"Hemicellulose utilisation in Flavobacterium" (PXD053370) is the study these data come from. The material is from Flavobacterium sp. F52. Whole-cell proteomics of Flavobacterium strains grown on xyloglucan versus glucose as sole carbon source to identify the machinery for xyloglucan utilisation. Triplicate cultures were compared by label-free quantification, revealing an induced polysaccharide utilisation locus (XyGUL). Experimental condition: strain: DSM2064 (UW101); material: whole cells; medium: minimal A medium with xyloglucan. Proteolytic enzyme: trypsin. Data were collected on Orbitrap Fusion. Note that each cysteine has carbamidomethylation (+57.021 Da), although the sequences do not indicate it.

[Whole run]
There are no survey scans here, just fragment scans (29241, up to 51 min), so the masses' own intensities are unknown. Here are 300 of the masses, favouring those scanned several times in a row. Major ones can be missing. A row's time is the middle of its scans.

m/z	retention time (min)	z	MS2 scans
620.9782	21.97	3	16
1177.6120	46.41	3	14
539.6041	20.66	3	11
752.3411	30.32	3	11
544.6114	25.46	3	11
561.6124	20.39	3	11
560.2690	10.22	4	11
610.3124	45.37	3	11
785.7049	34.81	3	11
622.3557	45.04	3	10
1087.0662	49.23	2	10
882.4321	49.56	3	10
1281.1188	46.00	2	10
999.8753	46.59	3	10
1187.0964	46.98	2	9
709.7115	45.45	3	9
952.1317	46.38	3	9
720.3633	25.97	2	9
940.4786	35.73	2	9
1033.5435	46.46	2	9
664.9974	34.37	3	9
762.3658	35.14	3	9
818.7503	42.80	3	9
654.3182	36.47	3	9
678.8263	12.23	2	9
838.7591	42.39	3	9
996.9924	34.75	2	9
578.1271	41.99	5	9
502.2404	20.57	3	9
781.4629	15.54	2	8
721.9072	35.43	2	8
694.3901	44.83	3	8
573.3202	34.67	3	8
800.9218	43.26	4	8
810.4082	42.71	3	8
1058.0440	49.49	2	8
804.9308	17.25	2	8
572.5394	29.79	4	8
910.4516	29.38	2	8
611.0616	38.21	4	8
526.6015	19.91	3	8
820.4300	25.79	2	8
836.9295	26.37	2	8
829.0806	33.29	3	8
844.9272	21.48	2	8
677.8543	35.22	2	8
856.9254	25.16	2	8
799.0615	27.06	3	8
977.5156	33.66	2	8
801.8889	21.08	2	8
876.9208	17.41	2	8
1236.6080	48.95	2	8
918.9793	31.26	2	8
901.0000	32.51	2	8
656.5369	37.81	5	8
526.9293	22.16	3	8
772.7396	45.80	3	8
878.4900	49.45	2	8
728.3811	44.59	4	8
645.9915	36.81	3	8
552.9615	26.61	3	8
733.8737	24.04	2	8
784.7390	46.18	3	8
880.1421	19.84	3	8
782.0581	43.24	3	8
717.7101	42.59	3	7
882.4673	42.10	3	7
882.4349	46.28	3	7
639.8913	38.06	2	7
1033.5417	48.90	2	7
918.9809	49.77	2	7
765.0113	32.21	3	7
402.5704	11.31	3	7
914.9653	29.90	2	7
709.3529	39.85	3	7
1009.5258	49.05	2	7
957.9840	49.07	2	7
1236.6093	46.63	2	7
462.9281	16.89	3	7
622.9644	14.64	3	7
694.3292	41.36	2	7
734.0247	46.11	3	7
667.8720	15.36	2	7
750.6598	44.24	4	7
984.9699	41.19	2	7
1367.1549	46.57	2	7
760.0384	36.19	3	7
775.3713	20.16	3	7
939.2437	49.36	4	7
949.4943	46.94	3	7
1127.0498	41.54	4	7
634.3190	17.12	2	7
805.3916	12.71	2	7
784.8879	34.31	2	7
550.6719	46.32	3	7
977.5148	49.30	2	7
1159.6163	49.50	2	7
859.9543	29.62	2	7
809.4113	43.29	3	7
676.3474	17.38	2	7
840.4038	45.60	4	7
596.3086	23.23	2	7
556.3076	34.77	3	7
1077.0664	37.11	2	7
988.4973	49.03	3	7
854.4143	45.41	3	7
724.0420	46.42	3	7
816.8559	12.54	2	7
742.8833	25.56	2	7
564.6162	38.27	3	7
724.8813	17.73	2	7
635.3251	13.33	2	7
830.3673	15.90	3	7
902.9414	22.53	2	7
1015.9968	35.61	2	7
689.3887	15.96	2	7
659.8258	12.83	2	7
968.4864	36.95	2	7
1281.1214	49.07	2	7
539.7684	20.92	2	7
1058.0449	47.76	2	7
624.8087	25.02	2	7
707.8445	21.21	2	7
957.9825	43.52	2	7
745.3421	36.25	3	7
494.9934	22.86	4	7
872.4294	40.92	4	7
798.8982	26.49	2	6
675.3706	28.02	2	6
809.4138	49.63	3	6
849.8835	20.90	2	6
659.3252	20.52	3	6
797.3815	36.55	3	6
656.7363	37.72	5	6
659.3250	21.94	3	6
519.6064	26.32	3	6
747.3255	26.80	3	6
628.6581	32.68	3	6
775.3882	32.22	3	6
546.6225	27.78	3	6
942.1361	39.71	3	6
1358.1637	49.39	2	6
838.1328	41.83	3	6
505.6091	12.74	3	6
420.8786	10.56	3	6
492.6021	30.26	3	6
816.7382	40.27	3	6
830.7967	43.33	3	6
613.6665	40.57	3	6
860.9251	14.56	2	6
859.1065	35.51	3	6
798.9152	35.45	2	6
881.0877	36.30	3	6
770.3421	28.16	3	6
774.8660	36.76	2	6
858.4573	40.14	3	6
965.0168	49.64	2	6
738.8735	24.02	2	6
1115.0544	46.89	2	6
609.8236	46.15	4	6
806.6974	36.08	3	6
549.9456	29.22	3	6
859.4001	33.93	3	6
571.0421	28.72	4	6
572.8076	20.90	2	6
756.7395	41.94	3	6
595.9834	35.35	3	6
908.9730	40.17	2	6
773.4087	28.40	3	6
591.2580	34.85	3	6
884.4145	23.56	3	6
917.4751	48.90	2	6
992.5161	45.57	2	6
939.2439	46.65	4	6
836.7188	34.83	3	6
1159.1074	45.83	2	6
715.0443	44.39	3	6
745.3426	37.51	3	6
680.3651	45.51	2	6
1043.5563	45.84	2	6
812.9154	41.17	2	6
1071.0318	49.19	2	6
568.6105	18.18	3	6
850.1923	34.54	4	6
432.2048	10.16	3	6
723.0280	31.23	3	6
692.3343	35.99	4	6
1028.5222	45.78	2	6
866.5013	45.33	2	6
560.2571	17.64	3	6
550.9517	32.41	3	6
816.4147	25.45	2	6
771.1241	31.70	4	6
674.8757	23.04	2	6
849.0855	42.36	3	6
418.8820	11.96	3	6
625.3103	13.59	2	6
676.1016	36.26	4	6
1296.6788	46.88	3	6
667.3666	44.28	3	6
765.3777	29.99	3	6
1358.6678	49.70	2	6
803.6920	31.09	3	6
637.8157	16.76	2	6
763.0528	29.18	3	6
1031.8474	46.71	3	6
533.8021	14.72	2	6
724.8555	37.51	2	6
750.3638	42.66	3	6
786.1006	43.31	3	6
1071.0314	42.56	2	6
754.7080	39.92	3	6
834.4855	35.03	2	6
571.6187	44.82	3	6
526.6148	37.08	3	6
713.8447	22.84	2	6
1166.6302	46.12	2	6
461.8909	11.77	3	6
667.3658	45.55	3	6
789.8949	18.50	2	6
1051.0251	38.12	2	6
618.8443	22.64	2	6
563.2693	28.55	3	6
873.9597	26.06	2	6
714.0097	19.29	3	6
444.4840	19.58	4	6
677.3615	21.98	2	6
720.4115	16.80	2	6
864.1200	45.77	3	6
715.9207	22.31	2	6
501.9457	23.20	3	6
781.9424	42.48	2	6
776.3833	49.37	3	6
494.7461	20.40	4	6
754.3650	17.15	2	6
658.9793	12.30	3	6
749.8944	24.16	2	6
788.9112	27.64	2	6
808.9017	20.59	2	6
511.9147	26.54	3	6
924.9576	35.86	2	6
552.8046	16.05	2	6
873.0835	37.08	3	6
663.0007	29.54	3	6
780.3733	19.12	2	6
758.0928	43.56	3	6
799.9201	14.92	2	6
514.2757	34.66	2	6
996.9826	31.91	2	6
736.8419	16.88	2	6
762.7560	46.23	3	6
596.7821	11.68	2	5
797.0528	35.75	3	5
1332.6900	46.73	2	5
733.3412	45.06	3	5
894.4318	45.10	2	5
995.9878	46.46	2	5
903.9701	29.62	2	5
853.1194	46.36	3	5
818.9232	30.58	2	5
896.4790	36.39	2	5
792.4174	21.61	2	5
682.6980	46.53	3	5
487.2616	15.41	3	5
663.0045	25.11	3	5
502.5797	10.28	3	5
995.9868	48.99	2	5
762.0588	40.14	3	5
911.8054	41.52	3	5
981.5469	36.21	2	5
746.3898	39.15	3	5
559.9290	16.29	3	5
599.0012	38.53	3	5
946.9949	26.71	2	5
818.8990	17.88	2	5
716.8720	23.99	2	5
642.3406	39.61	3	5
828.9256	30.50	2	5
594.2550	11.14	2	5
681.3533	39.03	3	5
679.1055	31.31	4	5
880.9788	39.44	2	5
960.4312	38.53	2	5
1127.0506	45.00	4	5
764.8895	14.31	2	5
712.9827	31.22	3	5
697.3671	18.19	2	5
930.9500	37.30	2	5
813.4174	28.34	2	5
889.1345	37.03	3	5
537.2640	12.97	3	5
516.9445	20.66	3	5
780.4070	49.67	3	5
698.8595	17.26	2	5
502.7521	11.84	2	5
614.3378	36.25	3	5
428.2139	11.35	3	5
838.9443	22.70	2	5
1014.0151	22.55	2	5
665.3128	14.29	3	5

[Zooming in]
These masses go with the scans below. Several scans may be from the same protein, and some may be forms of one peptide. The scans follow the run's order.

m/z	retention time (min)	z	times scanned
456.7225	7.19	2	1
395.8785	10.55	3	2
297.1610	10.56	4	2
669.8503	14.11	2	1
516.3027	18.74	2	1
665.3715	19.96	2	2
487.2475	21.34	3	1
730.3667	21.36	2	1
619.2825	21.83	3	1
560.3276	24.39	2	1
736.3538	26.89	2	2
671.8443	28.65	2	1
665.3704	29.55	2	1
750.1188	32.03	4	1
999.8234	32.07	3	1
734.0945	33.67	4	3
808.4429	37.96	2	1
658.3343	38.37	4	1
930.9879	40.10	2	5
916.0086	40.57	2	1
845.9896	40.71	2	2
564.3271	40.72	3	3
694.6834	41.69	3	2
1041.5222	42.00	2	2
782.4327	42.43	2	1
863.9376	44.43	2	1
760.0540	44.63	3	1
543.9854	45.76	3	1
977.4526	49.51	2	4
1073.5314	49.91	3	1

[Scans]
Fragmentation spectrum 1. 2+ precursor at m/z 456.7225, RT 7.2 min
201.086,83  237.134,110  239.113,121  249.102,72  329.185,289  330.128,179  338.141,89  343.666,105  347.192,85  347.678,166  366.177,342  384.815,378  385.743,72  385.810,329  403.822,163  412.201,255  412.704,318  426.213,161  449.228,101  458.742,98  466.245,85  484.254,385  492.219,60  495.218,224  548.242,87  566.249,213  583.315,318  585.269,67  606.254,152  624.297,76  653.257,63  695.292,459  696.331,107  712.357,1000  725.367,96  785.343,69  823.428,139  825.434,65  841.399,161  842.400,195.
Interpretation: AEEVHEAK
Match confidence: confident
Alternative assignments: none in contention
Peaks accounted for: y3 347.192 | y4 484.254 | y5 583.315 | y6 712.357 | y7 841.399 | b2 201.086 | b3 330.128 | b5 566.249 | b6 695.292 | y3-H2O 329.185 | y4-H2O 466.245 | y6-H2O^2 347.678 | y7-H2O^2 412.201 | b5-H2O 548.242 | int VH 237.134 | int HEA 338.141 | int EVH 366.177 | int EEVH 495.218

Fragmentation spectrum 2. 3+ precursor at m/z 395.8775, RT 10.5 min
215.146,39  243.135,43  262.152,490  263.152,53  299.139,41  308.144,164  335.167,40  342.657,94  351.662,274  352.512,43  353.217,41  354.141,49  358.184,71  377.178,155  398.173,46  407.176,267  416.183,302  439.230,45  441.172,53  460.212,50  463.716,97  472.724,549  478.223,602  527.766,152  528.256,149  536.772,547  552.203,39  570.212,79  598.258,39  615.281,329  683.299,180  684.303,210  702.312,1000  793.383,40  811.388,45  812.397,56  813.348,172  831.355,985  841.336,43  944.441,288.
Interpretation: IKIESHTDSR
Match confidence: confident
Alternative assignments: none in contention
Source protein: Outer membrane lipoprotein Omp16 (BB050_04297, A0AAC9GK80, Flavobacterium anhuiense)
Peaks accounted for: y2 262.152 | y3 377.178 | y4 478.223 | y5 615.281 | y5^2 308.144 | y6 702.312 | y6^2 351.662 | y7 831.355 | y7^2 416.183 | y8 944.441 | y8^2 472.724 | y9^2 536.772 | y9^3 358.184 | y4-H2O 460.212 | y5-NH3 598.258 | y5-H2O^2 299.139 | y6-H2O 684.303 | y6-H2O^2 342.657 | y7-H2O 813.348 | y7-H2O^2 407.176 | y8-H2O^2 463.716 | y9-H2O^2 527.766 | y9-NH3^2 528.256 | int IE 243.135 | int ESH 354.141 | int SHTD 441.172

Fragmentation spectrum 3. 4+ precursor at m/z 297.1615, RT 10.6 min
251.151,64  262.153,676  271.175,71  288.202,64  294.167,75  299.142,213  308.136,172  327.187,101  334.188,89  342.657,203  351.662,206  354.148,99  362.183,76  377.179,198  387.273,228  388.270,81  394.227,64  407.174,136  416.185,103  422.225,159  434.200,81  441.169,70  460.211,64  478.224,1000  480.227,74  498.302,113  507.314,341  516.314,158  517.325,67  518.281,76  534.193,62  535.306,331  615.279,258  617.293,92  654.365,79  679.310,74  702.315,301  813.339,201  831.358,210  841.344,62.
The same neutral mass as scan 2, at another charge and at about the same time. Shared peaks include scan 2's y2, y3, y4, y5, y6, y6^2, y7 and y7^2.
Interpretation: IKIESHTDSR
Match confidence: confident
Alternative assignments: none in contention
Source protein: Outer membrane lipoprotein Omp16 (BB050_04297, A0AAC9GK80, Flavobacterium anhuiense)
Peaks accounted for: y2 262.153 | y3 377.179 | y4 478.224 | y5 615.279 | y6 702.315 | y6^2 351.662 | y7 831.358 | y7^2 416.185 | y4-H2O 460.211 | y5-H2O^2 299.142 | y6-H2O^2 342.657 | y7-H2O 813.339 | y7-H2O^2 407.174

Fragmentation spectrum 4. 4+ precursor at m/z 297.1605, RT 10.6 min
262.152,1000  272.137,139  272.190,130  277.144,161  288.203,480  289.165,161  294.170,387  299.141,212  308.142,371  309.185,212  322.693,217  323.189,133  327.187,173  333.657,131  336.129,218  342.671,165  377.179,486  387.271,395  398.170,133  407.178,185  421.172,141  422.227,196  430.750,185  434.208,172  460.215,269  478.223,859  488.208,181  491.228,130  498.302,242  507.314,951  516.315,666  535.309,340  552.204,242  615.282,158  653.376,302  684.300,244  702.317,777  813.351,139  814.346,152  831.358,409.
The same neutral mass as scan 2, at another charge and at about the same time. The peaks in common include that scan's y2, y3, y4, y5, y5^2, y6 and y7.
Interpretation: IKIESHTDSR
Match confidence: confident
Alternative assignments: none in contention
Source protein: Outer membrane lipoprotein Omp16 (BB050_04297, A0AAC9GK80, Flavobacterium anhuiense)
Peaks accounted for: y2 262.152 | y3 377.179 | y4 478.223 | y5 615.282 | y5^2 308.142 | y6 702.317 | y7 831.358 | y4-H2O 460.215 | y5-H2O^2 299.141 | y6-H2O 684.300 | y7-H2O 813.351 | y7-NH3 814.346 | y7-H2O^2 407.178
Further peaks fit a co-eluting peptide: RHQLHEVIR, 4+, precursor 297.67. Ions: y2 288.203 | y3 387.271 | b3 422.227 | y4 516.315 | b4 535.309 | y5 653.376

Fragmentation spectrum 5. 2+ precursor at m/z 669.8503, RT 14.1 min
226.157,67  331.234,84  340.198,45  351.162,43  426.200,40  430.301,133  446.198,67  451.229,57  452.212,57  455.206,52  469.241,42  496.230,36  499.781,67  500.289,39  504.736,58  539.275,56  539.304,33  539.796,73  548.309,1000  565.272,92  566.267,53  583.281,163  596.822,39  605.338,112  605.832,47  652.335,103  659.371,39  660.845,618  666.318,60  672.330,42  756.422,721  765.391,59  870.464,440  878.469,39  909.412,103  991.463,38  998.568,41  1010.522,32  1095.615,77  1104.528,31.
Interpretation: ENPKNPNDVLAK
Match confidence: confident
Alternative assignments: none in contention
Peaks accounted for: y3 331.234 | y4 430.301 | y6 659.371 | y7 756.422 | y8 870.464 | y9 998.568 | y9^2 499.781 | y10 1095.615 | y10^2 548.309 | y11^2 605.338 | b4 469.241 | b5 583.281 | b8 909.412 | b8^2 455.206 | b9^2 504.736 | y10-H2O^2 539.304 | y10-NH3^2 539.796 | y11-NH3^2 596.822 | b4-H2O 451.229 | b4-NH3 452.212 | b5-H2O 565.272 | b8-H2O^2 446.198 | b9-NH3^2 496.230 | b10-NH3 1104.528 | prec-H2O^2 660.845 | int PK 226.157 | int NPK 340.198 | int PNDV 426.200 | int PKNPND 666.318

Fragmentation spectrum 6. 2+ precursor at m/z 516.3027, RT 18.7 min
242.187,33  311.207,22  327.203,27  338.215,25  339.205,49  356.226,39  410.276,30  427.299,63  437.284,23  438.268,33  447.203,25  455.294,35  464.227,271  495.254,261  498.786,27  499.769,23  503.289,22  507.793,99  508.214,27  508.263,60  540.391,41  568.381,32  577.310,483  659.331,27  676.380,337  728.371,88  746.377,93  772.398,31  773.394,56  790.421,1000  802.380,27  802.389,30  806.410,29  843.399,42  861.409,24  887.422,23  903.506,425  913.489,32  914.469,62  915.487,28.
Interpretation: KLNVIGTMR
Match confidence: confident
Alternative assignments: none in contention
Peaks accounted for: y4 464.227 | y5 577.310 | y6 676.380 | y7 790.421 | y8 903.506 | b2 242.187 | b3 356.226 | b4 455.294 | b5 568.381 | y4-NH3 447.203 | y7-NH3 773.394 | b3-H2O 338.215 | b3-NH3 339.205 | b4-H2O 437.284 | b4-NH3 438.268 | a4 427.299 | prec-NH3^2 507.793 | int LNV 327.203

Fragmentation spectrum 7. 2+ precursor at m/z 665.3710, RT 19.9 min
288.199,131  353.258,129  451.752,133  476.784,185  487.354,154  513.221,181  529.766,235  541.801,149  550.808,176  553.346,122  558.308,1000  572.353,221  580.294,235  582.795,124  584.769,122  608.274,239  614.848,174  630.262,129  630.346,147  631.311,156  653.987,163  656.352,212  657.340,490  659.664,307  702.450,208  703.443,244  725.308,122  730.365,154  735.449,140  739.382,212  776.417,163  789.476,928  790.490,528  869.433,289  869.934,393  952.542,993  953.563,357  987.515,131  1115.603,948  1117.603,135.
Interpretation: TIYYSTNIVKK
Match confidence: confident
Alternative assignments: none in contention
Source protein: Outer membrane lipoprotein Omp16 (BB050_04297, A0AAC9GK80, Flavobacterium anhuiense)
Peaks accounted for: y4 487.354 | y6 702.450 | y7 789.476 | y8 952.542 | y8^2 476.784 | y9 1115.603 | y9^2 558.308 | y10^2 614.848

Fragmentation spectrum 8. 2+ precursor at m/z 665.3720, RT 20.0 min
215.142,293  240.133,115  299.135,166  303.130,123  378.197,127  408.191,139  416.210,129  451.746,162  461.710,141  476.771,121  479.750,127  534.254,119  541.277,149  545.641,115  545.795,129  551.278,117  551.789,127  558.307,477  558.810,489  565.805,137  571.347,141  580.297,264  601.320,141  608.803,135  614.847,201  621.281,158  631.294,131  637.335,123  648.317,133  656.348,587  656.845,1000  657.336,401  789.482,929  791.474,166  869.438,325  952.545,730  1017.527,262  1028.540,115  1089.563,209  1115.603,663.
Same precursor as scan 7 and at about the same time. Shared peaks include scan 7's y7, y8, y8^2, y9, y9^2 and y10^2.
Interpretation: TIYYSTNIVKK
Match confidence: probable
Alternative assignments: none in contention
Source protein: Outer membrane lipoprotein Omp16 (BB050_04297, A0AAC9GK80, Flavobacterium anhuiense)
Peaks accounted for: y7 789.482 | y8 952.545 | y8^2 476.771 | y9 1115.603 | y9^2 558.307 | y10^2 614.847 | b2 215.142 | b3 378.197 | int STN 303.130 | int STNI 416.210 | y9^2 iso1 558.810

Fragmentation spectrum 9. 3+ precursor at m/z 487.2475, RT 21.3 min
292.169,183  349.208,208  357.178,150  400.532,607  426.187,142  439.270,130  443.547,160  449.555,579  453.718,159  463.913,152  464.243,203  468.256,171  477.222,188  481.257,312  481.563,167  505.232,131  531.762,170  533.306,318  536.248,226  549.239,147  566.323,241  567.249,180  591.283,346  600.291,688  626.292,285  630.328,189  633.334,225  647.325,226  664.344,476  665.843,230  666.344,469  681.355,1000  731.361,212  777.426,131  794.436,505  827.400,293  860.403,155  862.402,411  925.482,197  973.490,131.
Interpretation: LFHSINDFHTTK
Match confidence: probable
Alternative assignments: none in contention
Peaks accounted for: y3 349.208 | y5 633.334 | y7 862.402 | y9^2 531.762 | y10^2 600.291 | y10^3 400.532 | y11^3 449.555 | b7 827.400 | y4-H2O 468.256 | y10-H2O^2 591.283
Further peaks fit a co-eluting peptide: KAGLYMIDQYKK, 3+, precursor 486.60. Ions: b5 533.306 | b6 664.344 | y5 681.355 | b7 777.426 | y6 794.436 | y7 925.482

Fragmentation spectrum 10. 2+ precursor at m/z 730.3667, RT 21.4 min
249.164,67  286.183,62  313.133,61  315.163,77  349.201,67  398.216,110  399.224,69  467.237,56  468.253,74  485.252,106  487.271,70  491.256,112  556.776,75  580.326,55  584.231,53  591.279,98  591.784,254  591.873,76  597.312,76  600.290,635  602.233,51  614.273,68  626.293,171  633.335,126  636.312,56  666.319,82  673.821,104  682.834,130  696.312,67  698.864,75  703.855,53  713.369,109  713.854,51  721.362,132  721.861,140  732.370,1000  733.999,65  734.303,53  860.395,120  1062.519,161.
Interpretation: LFHSINDFHTTK
Match confidence: probable
Alternative assignments: none in contention
Peaks accounted for: y5 633.335 | y9 1062.519 | y10^2 600.290 | y11^2 673.821 | b3 398.216 | b4 485.252 | y4-H2O 468.253 | y10-H2O^2 591.279 | y10-NH3^2 591.784 | b4-H2O 467.237 | b5-H2O 580.326 | prec-H2O^2 721.362 | prec-NH3^2 721.861 | int SIN 315.163

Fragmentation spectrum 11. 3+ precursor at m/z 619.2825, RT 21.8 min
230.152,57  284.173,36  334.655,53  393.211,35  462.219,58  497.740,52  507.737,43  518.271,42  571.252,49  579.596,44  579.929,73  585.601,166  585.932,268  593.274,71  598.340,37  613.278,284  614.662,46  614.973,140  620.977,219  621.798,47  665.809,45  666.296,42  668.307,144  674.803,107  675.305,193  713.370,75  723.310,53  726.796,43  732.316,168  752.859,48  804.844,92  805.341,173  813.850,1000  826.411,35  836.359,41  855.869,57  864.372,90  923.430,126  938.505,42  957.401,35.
Interpretation: TKYDYGNDWDKWHK
Match confidence: confident
Alternative assignments: none in contention
Peaks accounted for: y2 284.173 | y4 598.340 | y5 713.370 | y7^2 507.737 | y9^2 593.274 | y10^2 674.803 | y11^2 732.316 | y12^2 813.850 | y13^3 585.601 | b2 230.152 | b3 393.211 | b8 957.401 | y10-H2O^2 665.809 | y10-NH3^2 666.296 | y11-H2O^2 723.310 | y12-H2O^2 804.844 | y12-NH3^2 805.341 | prec-H2O^3 613.278 | y13^3 iso1 585.932

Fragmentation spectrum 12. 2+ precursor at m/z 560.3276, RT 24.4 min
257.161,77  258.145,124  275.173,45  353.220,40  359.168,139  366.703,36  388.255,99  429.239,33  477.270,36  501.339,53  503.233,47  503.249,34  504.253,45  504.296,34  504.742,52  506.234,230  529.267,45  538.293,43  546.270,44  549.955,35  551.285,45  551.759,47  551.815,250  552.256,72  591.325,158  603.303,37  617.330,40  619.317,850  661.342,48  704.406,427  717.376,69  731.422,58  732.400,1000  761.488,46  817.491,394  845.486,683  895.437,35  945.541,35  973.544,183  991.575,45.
Interpretation: RSDFIIIQK
Match confidence: confident
Alternative assignments: none in contention
Source protein: Outer membrane lipoprotein Omp16 (BB050_04297, A0AAC9GK80, Flavobacterium anhuiense)
Peaks accounted for: y2 275.173 | y3 388.255 | y4 501.339 | y6 761.488 | b3 359.168 | b4 506.234 | b5 619.317 | b6 732.400 | b6^2 366.703 | b7 845.486 | b8 973.544 | y2-H2O 257.161 | y2-NH3 258.145 | y8-H2O 945.541 | a5 591.325 | a6 704.406 | a7 817.491 | prec-NH3^2 551.815

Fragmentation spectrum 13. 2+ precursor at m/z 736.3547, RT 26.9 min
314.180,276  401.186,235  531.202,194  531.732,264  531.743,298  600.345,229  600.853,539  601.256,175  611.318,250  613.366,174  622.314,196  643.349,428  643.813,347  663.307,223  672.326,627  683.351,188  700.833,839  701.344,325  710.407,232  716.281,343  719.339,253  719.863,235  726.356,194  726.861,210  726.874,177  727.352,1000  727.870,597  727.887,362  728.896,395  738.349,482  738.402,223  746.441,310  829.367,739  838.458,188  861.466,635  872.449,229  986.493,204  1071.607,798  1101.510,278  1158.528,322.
Interpretation: AGGKGDDDIYSFVK
Match confidence: confident
Alternative assignments: none in contention
Source protein: Outer membrane lipoprotein Omp16 (BB050_04297, A0AAC9GK80, Flavobacterium anhuiense)
Peaks accounted for: y5 643.349 | y8 986.493 | y9 1101.510 | y10 1158.528 | y11^2 643.813 | y12^2 672.326 | y13^2 700.833 | b4 314.180 | b7 601.256 | b8 716.281 | b9 829.367 | b13^2 663.307 | b11-NH3^2 531.732 | prec-H2O^2 727.352

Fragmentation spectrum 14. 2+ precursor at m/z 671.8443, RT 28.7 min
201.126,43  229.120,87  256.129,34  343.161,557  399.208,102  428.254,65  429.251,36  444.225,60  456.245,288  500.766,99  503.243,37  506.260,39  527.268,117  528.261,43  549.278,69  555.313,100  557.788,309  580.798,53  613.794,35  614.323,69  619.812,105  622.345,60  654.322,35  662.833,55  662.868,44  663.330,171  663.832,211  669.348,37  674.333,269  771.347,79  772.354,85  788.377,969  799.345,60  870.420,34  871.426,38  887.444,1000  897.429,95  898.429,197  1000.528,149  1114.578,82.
Interpretation: DLNIVNFQHSR
Match confidence: confident
Alternative assignments: none in contention
Peaks accounted for: y3 399.208 | y4 527.268 | y5 674.333 | y6 788.377 | y7 887.444 | y7^2 444.225 | y8 1000.528 | y8^2 500.766 | y9 1114.578 | y9^2 557.788 | y10^2 614.323 | b2 229.120 | b3 343.161 | b4 456.245 | b5 555.313 | b6 669.348 | y6-NH3 771.347 | y7-NH3 870.420 | y9-NH3^2 549.278 | a2 201.126 | prec-H2O^2 662.833 | prec-NH3^2 663.330 | prec-NH3^2 iso1 663.832 | y7-NH3 iso1 871.426

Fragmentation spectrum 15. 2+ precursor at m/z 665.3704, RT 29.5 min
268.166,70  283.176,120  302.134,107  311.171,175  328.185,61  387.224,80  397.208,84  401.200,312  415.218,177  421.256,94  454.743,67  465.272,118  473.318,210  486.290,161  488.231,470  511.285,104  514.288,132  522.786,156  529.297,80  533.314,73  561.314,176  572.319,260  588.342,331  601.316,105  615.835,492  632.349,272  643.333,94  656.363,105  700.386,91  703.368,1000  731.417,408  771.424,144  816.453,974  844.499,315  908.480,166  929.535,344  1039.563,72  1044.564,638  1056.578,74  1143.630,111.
Interpretation: VSVDLIDDAVKR
Match confidence: confident
Alternative assignments: none in contention
Peaks accounted for: y4 473.318 | y5 588.342 | y6 703.368 | y7 816.453 | y8 929.535 | y8^2 465.272 | y9 1044.564 | y9^2 522.786 | y10 1143.630 | y10^2 572.319 | y11^2 615.835 | b4 401.200 | b5 514.288 | b3-H2O 268.166 | a5 486.290 | prec-H2O^2 656.363 | int SVD 302.134 | int VDL 328.185 | int SVDL 415.218

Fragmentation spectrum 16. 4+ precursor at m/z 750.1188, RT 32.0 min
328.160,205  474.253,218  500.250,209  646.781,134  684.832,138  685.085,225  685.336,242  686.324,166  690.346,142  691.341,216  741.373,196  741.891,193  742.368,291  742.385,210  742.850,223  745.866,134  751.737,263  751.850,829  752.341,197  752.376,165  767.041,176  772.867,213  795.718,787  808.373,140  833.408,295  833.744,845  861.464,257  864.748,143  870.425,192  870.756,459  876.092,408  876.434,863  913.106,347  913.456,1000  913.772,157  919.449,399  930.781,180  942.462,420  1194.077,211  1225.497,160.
Interpretation: TAAQQISDNDKPLAYGYVDDRDVLMAK
Match confidence: probable
Alternative assignments: none in contention
Peaks accounted for: y8^2 474.253 | y12^2 691.341 | y13^2 772.867 | y16^2 913.456 | y18^3 690.346 | y21^3 795.718 | y22^3 833.408 | y23^3 876.092 | y25^3 942.462 | b5 500.250 | prec-NH3^4 745.866 | int AQQ 328.160 | y22^3 iso1 833.744 | y23^3 iso1 876.434

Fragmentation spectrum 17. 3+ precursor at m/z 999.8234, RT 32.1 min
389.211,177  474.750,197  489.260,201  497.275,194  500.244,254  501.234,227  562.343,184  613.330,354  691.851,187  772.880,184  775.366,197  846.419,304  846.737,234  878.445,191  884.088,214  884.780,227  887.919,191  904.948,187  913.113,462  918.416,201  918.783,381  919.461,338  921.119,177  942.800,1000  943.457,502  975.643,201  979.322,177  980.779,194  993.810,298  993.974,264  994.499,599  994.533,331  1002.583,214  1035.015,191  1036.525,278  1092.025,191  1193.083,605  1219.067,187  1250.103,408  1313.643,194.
Interpretation: TAAQQISDNDKPLAYGYVDDRDVLMAK
Match confidence: probable
Alternative assignments: none in contention
Peaks accounted for: y13^2 772.880 | y18^2 1035.015 | y19^2 1092.025 | y21^2 1193.083 | y23^2 1313.643 | y24^3 918.783 | b5 500.244 | b6 613.330 | b13^2 691.851 | b22^2 1219.067 | y16-NH3^2 904.948 | prec-H2O^3 993.810

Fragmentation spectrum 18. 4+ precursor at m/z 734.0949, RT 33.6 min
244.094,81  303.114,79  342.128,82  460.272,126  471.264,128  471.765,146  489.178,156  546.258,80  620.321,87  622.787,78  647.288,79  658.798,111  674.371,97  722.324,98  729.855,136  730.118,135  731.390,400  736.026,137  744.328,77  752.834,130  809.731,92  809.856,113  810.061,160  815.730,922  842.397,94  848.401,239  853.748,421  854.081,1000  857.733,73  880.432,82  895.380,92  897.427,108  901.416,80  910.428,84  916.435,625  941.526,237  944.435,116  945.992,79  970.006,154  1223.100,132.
Interpretation: DAGMNPEDVDHINTHGTSTPLGDVAELK
Match confidence: probable
Alternative assignments: none in contention
Peaks accounted for: y4 460.272 | y6 674.371 | y7 731.390 | y9 941.526 | y9^2 471.264 | y23^2 1223.100 | y23^3 815.730 | y24^3 853.748 | y25^3 897.427 | y26^3 916.435 | b3 244.094 | b5 489.178 | int GMN 303.114 | int PED 342.128 | y9^2 iso1 471.765 | y24^3 iso1 854.081

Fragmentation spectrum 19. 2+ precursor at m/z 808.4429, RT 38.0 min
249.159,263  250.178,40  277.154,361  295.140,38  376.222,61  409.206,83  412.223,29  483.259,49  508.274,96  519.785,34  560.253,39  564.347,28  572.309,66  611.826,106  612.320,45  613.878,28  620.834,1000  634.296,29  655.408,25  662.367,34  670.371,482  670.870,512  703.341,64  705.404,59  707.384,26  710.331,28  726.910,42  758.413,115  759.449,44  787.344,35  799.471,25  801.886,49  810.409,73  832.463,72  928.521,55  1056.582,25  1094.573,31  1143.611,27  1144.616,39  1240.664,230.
Interpretation: YIVPSQGIHLVFDK
Match confidence: confident
Alternative assignments: none in contention
Peaks accounted for: y3 409.206 | y4 508.274 | y6 758.413 | y8 928.521 | y9 1056.582 | y10 1143.611 | y10^2 572.309 | y11 1240.664 | y11^2 620.834 | y12^2 670.371 | y13^2 726.910 | b2 277.154 | b3 376.222 | y9-H2O^2 519.785 | y11-H2O^2 611.826 | y11-NH3^2 612.320 | a2 249.159 | y12^2 iso1 670.870

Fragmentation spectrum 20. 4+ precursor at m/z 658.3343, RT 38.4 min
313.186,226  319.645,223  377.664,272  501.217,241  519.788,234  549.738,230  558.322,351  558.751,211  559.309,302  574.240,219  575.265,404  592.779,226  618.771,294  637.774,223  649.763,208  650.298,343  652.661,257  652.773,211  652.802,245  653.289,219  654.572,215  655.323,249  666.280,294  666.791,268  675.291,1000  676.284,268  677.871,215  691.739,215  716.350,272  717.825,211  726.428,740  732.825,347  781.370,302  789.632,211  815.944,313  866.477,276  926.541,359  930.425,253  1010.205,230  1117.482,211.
Interpretation: KEDNEHFTFSNLIESIGGHSIKK
Match confidence: possible
Alternative assignments: none in contention
Peaks accounted for: y7 726.428 | y9 926.541 | b8^2 501.217 | b11^2 675.291 | y10-NH3^2 519.788 | b11-H2O^2 666.280 | b11-NH3^2 666.791

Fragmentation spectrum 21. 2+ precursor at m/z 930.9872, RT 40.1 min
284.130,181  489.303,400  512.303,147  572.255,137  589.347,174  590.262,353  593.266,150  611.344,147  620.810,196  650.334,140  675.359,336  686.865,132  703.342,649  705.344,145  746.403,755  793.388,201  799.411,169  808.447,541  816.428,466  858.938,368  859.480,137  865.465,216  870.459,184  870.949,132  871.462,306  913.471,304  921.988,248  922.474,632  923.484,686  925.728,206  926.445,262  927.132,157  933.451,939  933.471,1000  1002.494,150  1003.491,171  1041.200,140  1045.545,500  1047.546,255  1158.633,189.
Interpretation: MNKSELIDAIAADAGITK
Match confidence: confident
Alternative assignments: none in contention
Source protein: DNA-binding protein HU-beta (hupB, A0A1G5JGU9, Flavobacterium anhuiense)
Peaks accounted for: y5 489.303 | y7 675.359 | y8 746.403 | y9 859.480 | y11 1045.545 | y12 1158.633 | y16^2 808.447 | y17^2 865.465 | b5 590.262 | b6 703.342 | b7 816.428 | b9 1002.494 | b5-H2O 572.255 | b7-NH3 799.411 | b12-NH3^2 620.810 | prec-H2O^2 921.988 | prec-NH3^2 922.474 | b9 iso1 1003.491

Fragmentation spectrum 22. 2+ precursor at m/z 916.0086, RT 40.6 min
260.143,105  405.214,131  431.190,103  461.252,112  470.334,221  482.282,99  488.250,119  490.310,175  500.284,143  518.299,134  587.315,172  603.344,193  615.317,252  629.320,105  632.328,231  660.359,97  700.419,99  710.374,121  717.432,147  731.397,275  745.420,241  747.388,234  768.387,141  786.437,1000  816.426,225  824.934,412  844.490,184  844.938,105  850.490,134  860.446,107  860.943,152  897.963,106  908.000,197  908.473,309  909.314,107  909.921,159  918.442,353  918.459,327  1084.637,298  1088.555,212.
Interpretation: MKPNLYPLQFEPILK
Match confidence: probable
Alternative assignments: none in contention
Peaks accounted for: y4 470.334 | y9 1084.637 | y13^2 786.437 | y14^2 850.490 | b2 260.143 | b6 747.388 | int PNLY 488.250 | int PLQFE 615.317
Further peaks fit a co-eluting peptide: LALGYNLDELQNQITK, 2+, precursor 916.99. Ions: b5 518.299 | y5 603.344 | b7 745.420 | y7 844.490 | b8 860.446 | y9 1088.555

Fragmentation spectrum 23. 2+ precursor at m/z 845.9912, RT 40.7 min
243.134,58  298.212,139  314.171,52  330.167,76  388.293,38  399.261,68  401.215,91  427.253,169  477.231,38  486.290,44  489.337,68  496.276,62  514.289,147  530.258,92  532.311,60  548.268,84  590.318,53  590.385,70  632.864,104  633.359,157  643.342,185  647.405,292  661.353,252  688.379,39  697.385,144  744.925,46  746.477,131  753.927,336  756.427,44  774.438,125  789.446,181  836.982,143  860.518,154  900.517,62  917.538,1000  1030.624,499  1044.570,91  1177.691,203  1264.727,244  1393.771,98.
Interpretation: LALESFLGNVGTTLKK
Match confidence: confident
Alternative assignments: none in contention
Source protein: DNA-binding protein HU-beta (hupB, A0A1G5JGU9, Flavobacterium anhuiense)
Peaks accounted for: y3 388.293 | y4 489.337 | y5 590.385 | y6 647.405 | y7 746.477 | y8 860.518 | y9 917.538 | y10 1030.624 | y11 1177.691 | y12 1264.727 | y12^2 632.864 | y13 1393.771 | y13^2 697.385 | y14^2 753.927 | y15^2 789.446 | b3 298.212 | b4 427.253 | b5 514.289 | b6 661.353 | b7 774.438 | b10 1044.570 | y9-NH3 900.517 | y13-H2O^2 688.379 | y14-H2O^2 744.925 | b5-H2O 496.276 | b6-H2O 643.342 | b7-H2O 756.427 | a4 399.261 | a5 486.290 | a6 633.359 | prec-H2O^2 836.982 | int LE 243.134 | int ALE 314.171 | int LES 330.167 | int LESF 477.231

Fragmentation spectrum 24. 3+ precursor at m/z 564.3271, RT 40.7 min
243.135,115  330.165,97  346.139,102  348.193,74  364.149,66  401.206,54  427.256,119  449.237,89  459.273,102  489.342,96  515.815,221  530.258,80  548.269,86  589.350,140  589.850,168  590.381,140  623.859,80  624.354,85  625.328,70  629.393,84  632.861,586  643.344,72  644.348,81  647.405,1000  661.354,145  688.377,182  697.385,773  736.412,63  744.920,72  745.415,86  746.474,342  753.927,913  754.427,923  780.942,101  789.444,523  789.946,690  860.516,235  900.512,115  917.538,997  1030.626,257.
Same neutral mass as scan 23, in a different charge state and at about the same time. Recurring here: scan 23's y7, y8, y9, y10, y12^2, y13^2, y14^2 and y15^2.
Interpretation: LALESFLGNVGTTLKK
Match confidence: confident
Alternative assignments: none in contention
Source protein: DNA-binding protein HU-beta (hupB, A0A1G5JGU9, Flavobacterium anhuiense)
Peaks accounted for: y4 489.342 | y5 590.381 | y6 647.405 | y7 746.474 | y8 860.516 | y9 917.538 | y9^2 459.273 | y10 1030.626 | y10^2 515.815 | y11^2 589.350 | y12^2 632.861 | y13^2 697.385 | y14^2 753.927 | y15^2 789.444 | b4 427.256 | b6 661.354 | y6-H2O 629.393 | y9-NH3 900.512 | y12-H2O^2 623.859 | y12-NH3^2 624.354 | y13-H2O^2 688.377 | y14-H2O^2 744.920 | y14-NH3^2 745.415 | y15-NH3^2 780.942 | b6-H2O 643.344 | int LE 243.135 | int LES 330.165 | int ESF-H2O 346.139 | int SFL 348.193 | int ESF 364.149 | y11^2 iso1 589.850 | y14^2 iso1 754.427 | y15^2 iso1 789.946

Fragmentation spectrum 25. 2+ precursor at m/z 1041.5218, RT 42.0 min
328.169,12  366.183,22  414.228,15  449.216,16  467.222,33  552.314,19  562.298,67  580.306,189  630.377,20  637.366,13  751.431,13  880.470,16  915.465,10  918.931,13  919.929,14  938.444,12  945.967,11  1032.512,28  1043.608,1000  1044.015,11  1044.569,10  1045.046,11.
Interpretation: HDLTLPEMEVSDIENIVK
Match confidence: probable
Alternative assignments: none in contention
Peaks accounted for: y16^2 915.465 | b3 366.183 | b4 467.222 | b5 580.306 | b16^2 918.931 | b4-H2O 449.216 | b5-H2O 562.298 | a5 552.314 | prec-H2O^2 1032.512

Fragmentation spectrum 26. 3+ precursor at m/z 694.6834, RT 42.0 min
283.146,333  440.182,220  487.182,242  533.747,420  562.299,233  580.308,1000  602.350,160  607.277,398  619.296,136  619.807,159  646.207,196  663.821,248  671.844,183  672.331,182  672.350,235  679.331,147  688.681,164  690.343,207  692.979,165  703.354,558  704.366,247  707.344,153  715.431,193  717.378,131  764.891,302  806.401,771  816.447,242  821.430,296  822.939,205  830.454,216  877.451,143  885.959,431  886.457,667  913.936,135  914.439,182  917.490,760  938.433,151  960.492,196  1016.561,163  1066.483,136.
Interpretation: HDLTLPEMEVSDIENIVK
Match confidence: probable
Alternative assignments: none in contention
Peaks accounted for: y5 602.350 | y6 715.431 | y7 830.454 | y8 917.490 | y9 1016.561 | y12^2 703.354 | b5 580.308 | b7 806.401 | b9 1066.483 | b9^2 533.747 | b5-H2O 562.299 | prec-H2O^3 688.681 | int PEME 487.182

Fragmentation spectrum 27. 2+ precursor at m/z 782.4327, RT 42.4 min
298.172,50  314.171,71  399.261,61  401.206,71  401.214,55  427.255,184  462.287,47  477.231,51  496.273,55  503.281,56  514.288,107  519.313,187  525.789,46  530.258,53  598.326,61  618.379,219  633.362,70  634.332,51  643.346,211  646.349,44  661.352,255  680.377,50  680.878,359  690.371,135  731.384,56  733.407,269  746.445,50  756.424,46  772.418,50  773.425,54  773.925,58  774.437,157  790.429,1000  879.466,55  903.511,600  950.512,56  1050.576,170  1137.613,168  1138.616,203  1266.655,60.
Relative to scan 24, the neutral mass is about 127.11 Da lighter. The peaks in common include that scan's b4 and b6. Moved by the same mass, divided by the ion's charge: that scan's y8 to 733.407 (y7 here), y9 to 790.429 (y8 here), y10 to 903.511 (y9 here), y11^2 to 525.789 (y10^2 here), y14^2 to 690.371 (y13^2 here).
Interpretation: LALESFLGN[Deamidated]VGTTLK
Match confidence: confident
Alternative assignments: none in contention
Source protein: DNA-binding protein HU-beta (hupB, A0A1G5JGU9, Flavobacterium anhuiense)
Peaks accounted for: y4 462.287 | y5 519.313 | y6 618.379 | y7 733.407 | y8 790.429 | y9 903.511 | y10 1050.576 | y10^2 525.789 | y11 1137.613 | y12 1266.655 | y13^2 690.371 | b4 427.255 | b5 514.288 | b6 661.352 | b7 774.437 | y8-H2O 772.418 | b5-H2O 496.273 | b6-H2O 643.346 | b7-H2O 756.424 | a4 399.261 | a6 633.362 | a7 746.445 | prec-H2O^2 773.425 | prec-NH3^2 773.925 | int ALE 314.171 | int LESF 477.231 | y11 iso1 1138.616

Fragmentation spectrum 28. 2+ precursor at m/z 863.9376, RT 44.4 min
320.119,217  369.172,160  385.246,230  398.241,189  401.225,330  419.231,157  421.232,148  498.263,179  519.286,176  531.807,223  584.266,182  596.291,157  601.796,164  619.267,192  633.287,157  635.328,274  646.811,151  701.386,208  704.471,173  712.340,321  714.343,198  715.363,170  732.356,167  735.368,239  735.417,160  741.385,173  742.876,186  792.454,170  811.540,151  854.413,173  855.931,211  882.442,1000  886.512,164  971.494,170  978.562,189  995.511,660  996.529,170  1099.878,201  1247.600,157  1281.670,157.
Interpretation: ELGFDGLIFTDGLAMK
Match confidence: probable
Alternative assignments: none in contention
Peaks accounted for: y5 519.286 | y7 735.368 | y8 882.442 | y9 995.511 | y9^2 498.263 | y14^2 742.876 | b6 619.267 | b7 732.356 | b7-H2O 714.343 | b12-H2O 1247.600

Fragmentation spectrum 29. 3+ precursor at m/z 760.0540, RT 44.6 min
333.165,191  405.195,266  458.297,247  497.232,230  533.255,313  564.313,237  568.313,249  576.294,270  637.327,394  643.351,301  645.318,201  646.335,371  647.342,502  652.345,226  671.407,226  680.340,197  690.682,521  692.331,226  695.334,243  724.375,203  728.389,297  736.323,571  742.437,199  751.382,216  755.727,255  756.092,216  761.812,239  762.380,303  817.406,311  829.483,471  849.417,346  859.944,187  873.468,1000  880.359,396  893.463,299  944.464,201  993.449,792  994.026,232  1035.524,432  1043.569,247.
Interpretation: DKEDTFSGLLADLNLIQEEK
Match confidence: probable
Alternative assignments: none in contention
Peaks accounted for: y3 405.195 | y4 533.255 | y5 646.335 | y7 873.468 | y11^2 643.351 | b6 736.323 | b8 880.359 | b9 993.449 | b9^2 497.232

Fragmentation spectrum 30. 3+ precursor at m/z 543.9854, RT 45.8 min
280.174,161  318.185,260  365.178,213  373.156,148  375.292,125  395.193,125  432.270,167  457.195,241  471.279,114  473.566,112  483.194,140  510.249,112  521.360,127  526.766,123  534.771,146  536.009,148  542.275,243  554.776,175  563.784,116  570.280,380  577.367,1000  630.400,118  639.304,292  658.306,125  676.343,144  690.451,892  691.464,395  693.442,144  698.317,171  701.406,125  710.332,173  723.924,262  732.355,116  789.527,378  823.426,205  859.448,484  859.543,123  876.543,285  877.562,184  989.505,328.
Interpretation: IAPETEISVLGFILK
Match confidence: probable
Alternative assignments: none in contention
Peaks accounted for: y5 577.367 | y6 690.451 | y7 789.527 | y8 876.543 | y8-NH3 859.543 | b8-H2O 823.426 | int PETE 457.195 | int PETEI 570.280

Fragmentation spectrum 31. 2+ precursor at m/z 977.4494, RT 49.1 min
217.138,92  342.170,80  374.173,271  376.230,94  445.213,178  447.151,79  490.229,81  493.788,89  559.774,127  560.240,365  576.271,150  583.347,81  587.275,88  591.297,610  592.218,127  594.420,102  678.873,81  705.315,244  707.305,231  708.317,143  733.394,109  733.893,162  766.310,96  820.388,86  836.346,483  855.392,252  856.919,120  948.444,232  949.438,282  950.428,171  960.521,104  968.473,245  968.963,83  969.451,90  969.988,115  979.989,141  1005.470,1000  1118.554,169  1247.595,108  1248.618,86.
Interpretation: MIEADFEIGEEVSEEVK
Match confidence: confident
Alternative assignments: none in contention
Peaks accounted for: y5 591.297 | y8 948.444 | y9 1005.470 | y10 1118.554 | y11 1247.595 | y15^2 855.392 | b3 374.173 | b4 445.213 | b5 560.240 | b6 707.305 | b7 836.346 | b8 949.438 | a2 217.138

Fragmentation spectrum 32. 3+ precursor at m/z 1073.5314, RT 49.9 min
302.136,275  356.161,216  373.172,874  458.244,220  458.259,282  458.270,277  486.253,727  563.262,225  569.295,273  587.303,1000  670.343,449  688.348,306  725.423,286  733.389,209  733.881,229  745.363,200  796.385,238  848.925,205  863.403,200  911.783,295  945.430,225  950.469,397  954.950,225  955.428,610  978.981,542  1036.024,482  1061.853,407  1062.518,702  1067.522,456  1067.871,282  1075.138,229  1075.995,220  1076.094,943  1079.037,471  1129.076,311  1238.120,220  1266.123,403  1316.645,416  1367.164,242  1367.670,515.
Interpretation: AETALTTGSMVSLGGFGGYVQFGFDHTIINK
Match confidence: probable
Alternative assignments: none in contention
Peaks accounted for: y6 725.423 | y17^2 950.469 | y18^2 978.981 | y20^2 1079.037 | y24^2 1266.123 | y25^2 1316.645 | y26^2 1367.164 | b3 302.136 | b4 373.172 | b5 486.253 | b6 587.303 | b7 688.348 | b8 745.363 | b11 1062.518 | b6-H2O 569.295 | b7-H2O 670.343 | b10-H2O 945.430 | a5 458.259 | prec-H2O^3 1067.522 | y26^2 iso1 1367.670

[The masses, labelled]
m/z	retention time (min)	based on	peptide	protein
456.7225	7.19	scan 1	AEEVHEAK	-
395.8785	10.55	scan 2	IKIESHTDSR	Outer membrane lipoprotein Omp16 (A0AAC9GK80)
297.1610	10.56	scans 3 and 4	IKIESHTDSR	Outer membrane lipoprotein Omp16 (A0AAC9GK80)
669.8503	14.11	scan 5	ENPKNPNDVLAK	-
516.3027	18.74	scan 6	KLNVIGTMR	-
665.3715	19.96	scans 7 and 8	TIYYSTNIVKK	Outer membrane lipoprotein Omp16 (A0AAC9GK80)
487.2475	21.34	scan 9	LFHSINDFHTTK	-
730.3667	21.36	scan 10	LFHSINDFHTTK	-
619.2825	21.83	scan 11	TKYDYGNDWDKWHK	-
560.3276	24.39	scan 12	RSDFIIIQK	Outer membrane lipoprotein Omp16 (A0AAC9GK80)
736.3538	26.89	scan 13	AGGKGDDDIYSFVK	Outer membrane lipoprotein Omp16 (A0AAC9GK80)
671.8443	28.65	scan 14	DLNIVNFQHSR	-
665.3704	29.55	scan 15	VSVDLIDDAVKR	-
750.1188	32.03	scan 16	TAAQQISDNDKPLAYGYVDDRDVLMAK	-
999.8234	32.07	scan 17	TAAQQISDNDKPLAYGYVDDRDVLMAK	-
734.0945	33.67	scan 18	DAGMNPEDVDHINTHGTSTPLGDVAELK	-
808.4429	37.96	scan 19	YIVPSQGIHLVFDK	-
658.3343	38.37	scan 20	KEDNEHFTFSNLIESIGGHSIKK (uncertain)	-
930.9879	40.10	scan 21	MNKSELIDAIAADAGITK	hupB
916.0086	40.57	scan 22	MKPNLYPLQFEPILK	-
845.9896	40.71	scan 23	LALESFLGNVGTTLKK	hupB
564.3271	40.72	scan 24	LALESFLGNVGTTLKK	hupB
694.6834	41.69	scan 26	HDLTLPEMEVSDIENIVK	-
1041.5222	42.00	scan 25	HDLTLPEMEVSDIENIVK	-
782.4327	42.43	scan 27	LALESFLGN[Deamidated]VGTTLK	hupB
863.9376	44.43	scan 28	ELGFDGLIFTDGLAMK	-
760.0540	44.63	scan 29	DKEDTFSGLLADLNLIQEEK	-
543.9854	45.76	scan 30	IAPETEISVLGFILK	-
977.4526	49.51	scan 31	MIEADFEIGEEVSEEVK	-
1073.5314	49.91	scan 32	AETALTTGSMVSLGGFGGYVQFGFDHTIINK	-

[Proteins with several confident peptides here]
- Scans 2, 3, 4, 7, 8, 12 and 13: 4 peptides of Outer membrane lipoprotein Omp16 (BB050_04297, A0AAC9GK80, Flavobacterium anhuiense). These scans cover residues 234-244, 409-422, 566-575 and 637-645 of its 645 residues.
- Scans 21, 23, 24 and 27: 3 peptides of DNA-binding protein HU-beta (hupB, A0A1G5JGU9, Flavobacterium anhuiense). These scans cover residues 1-18 and 23-38 of its 90 residues.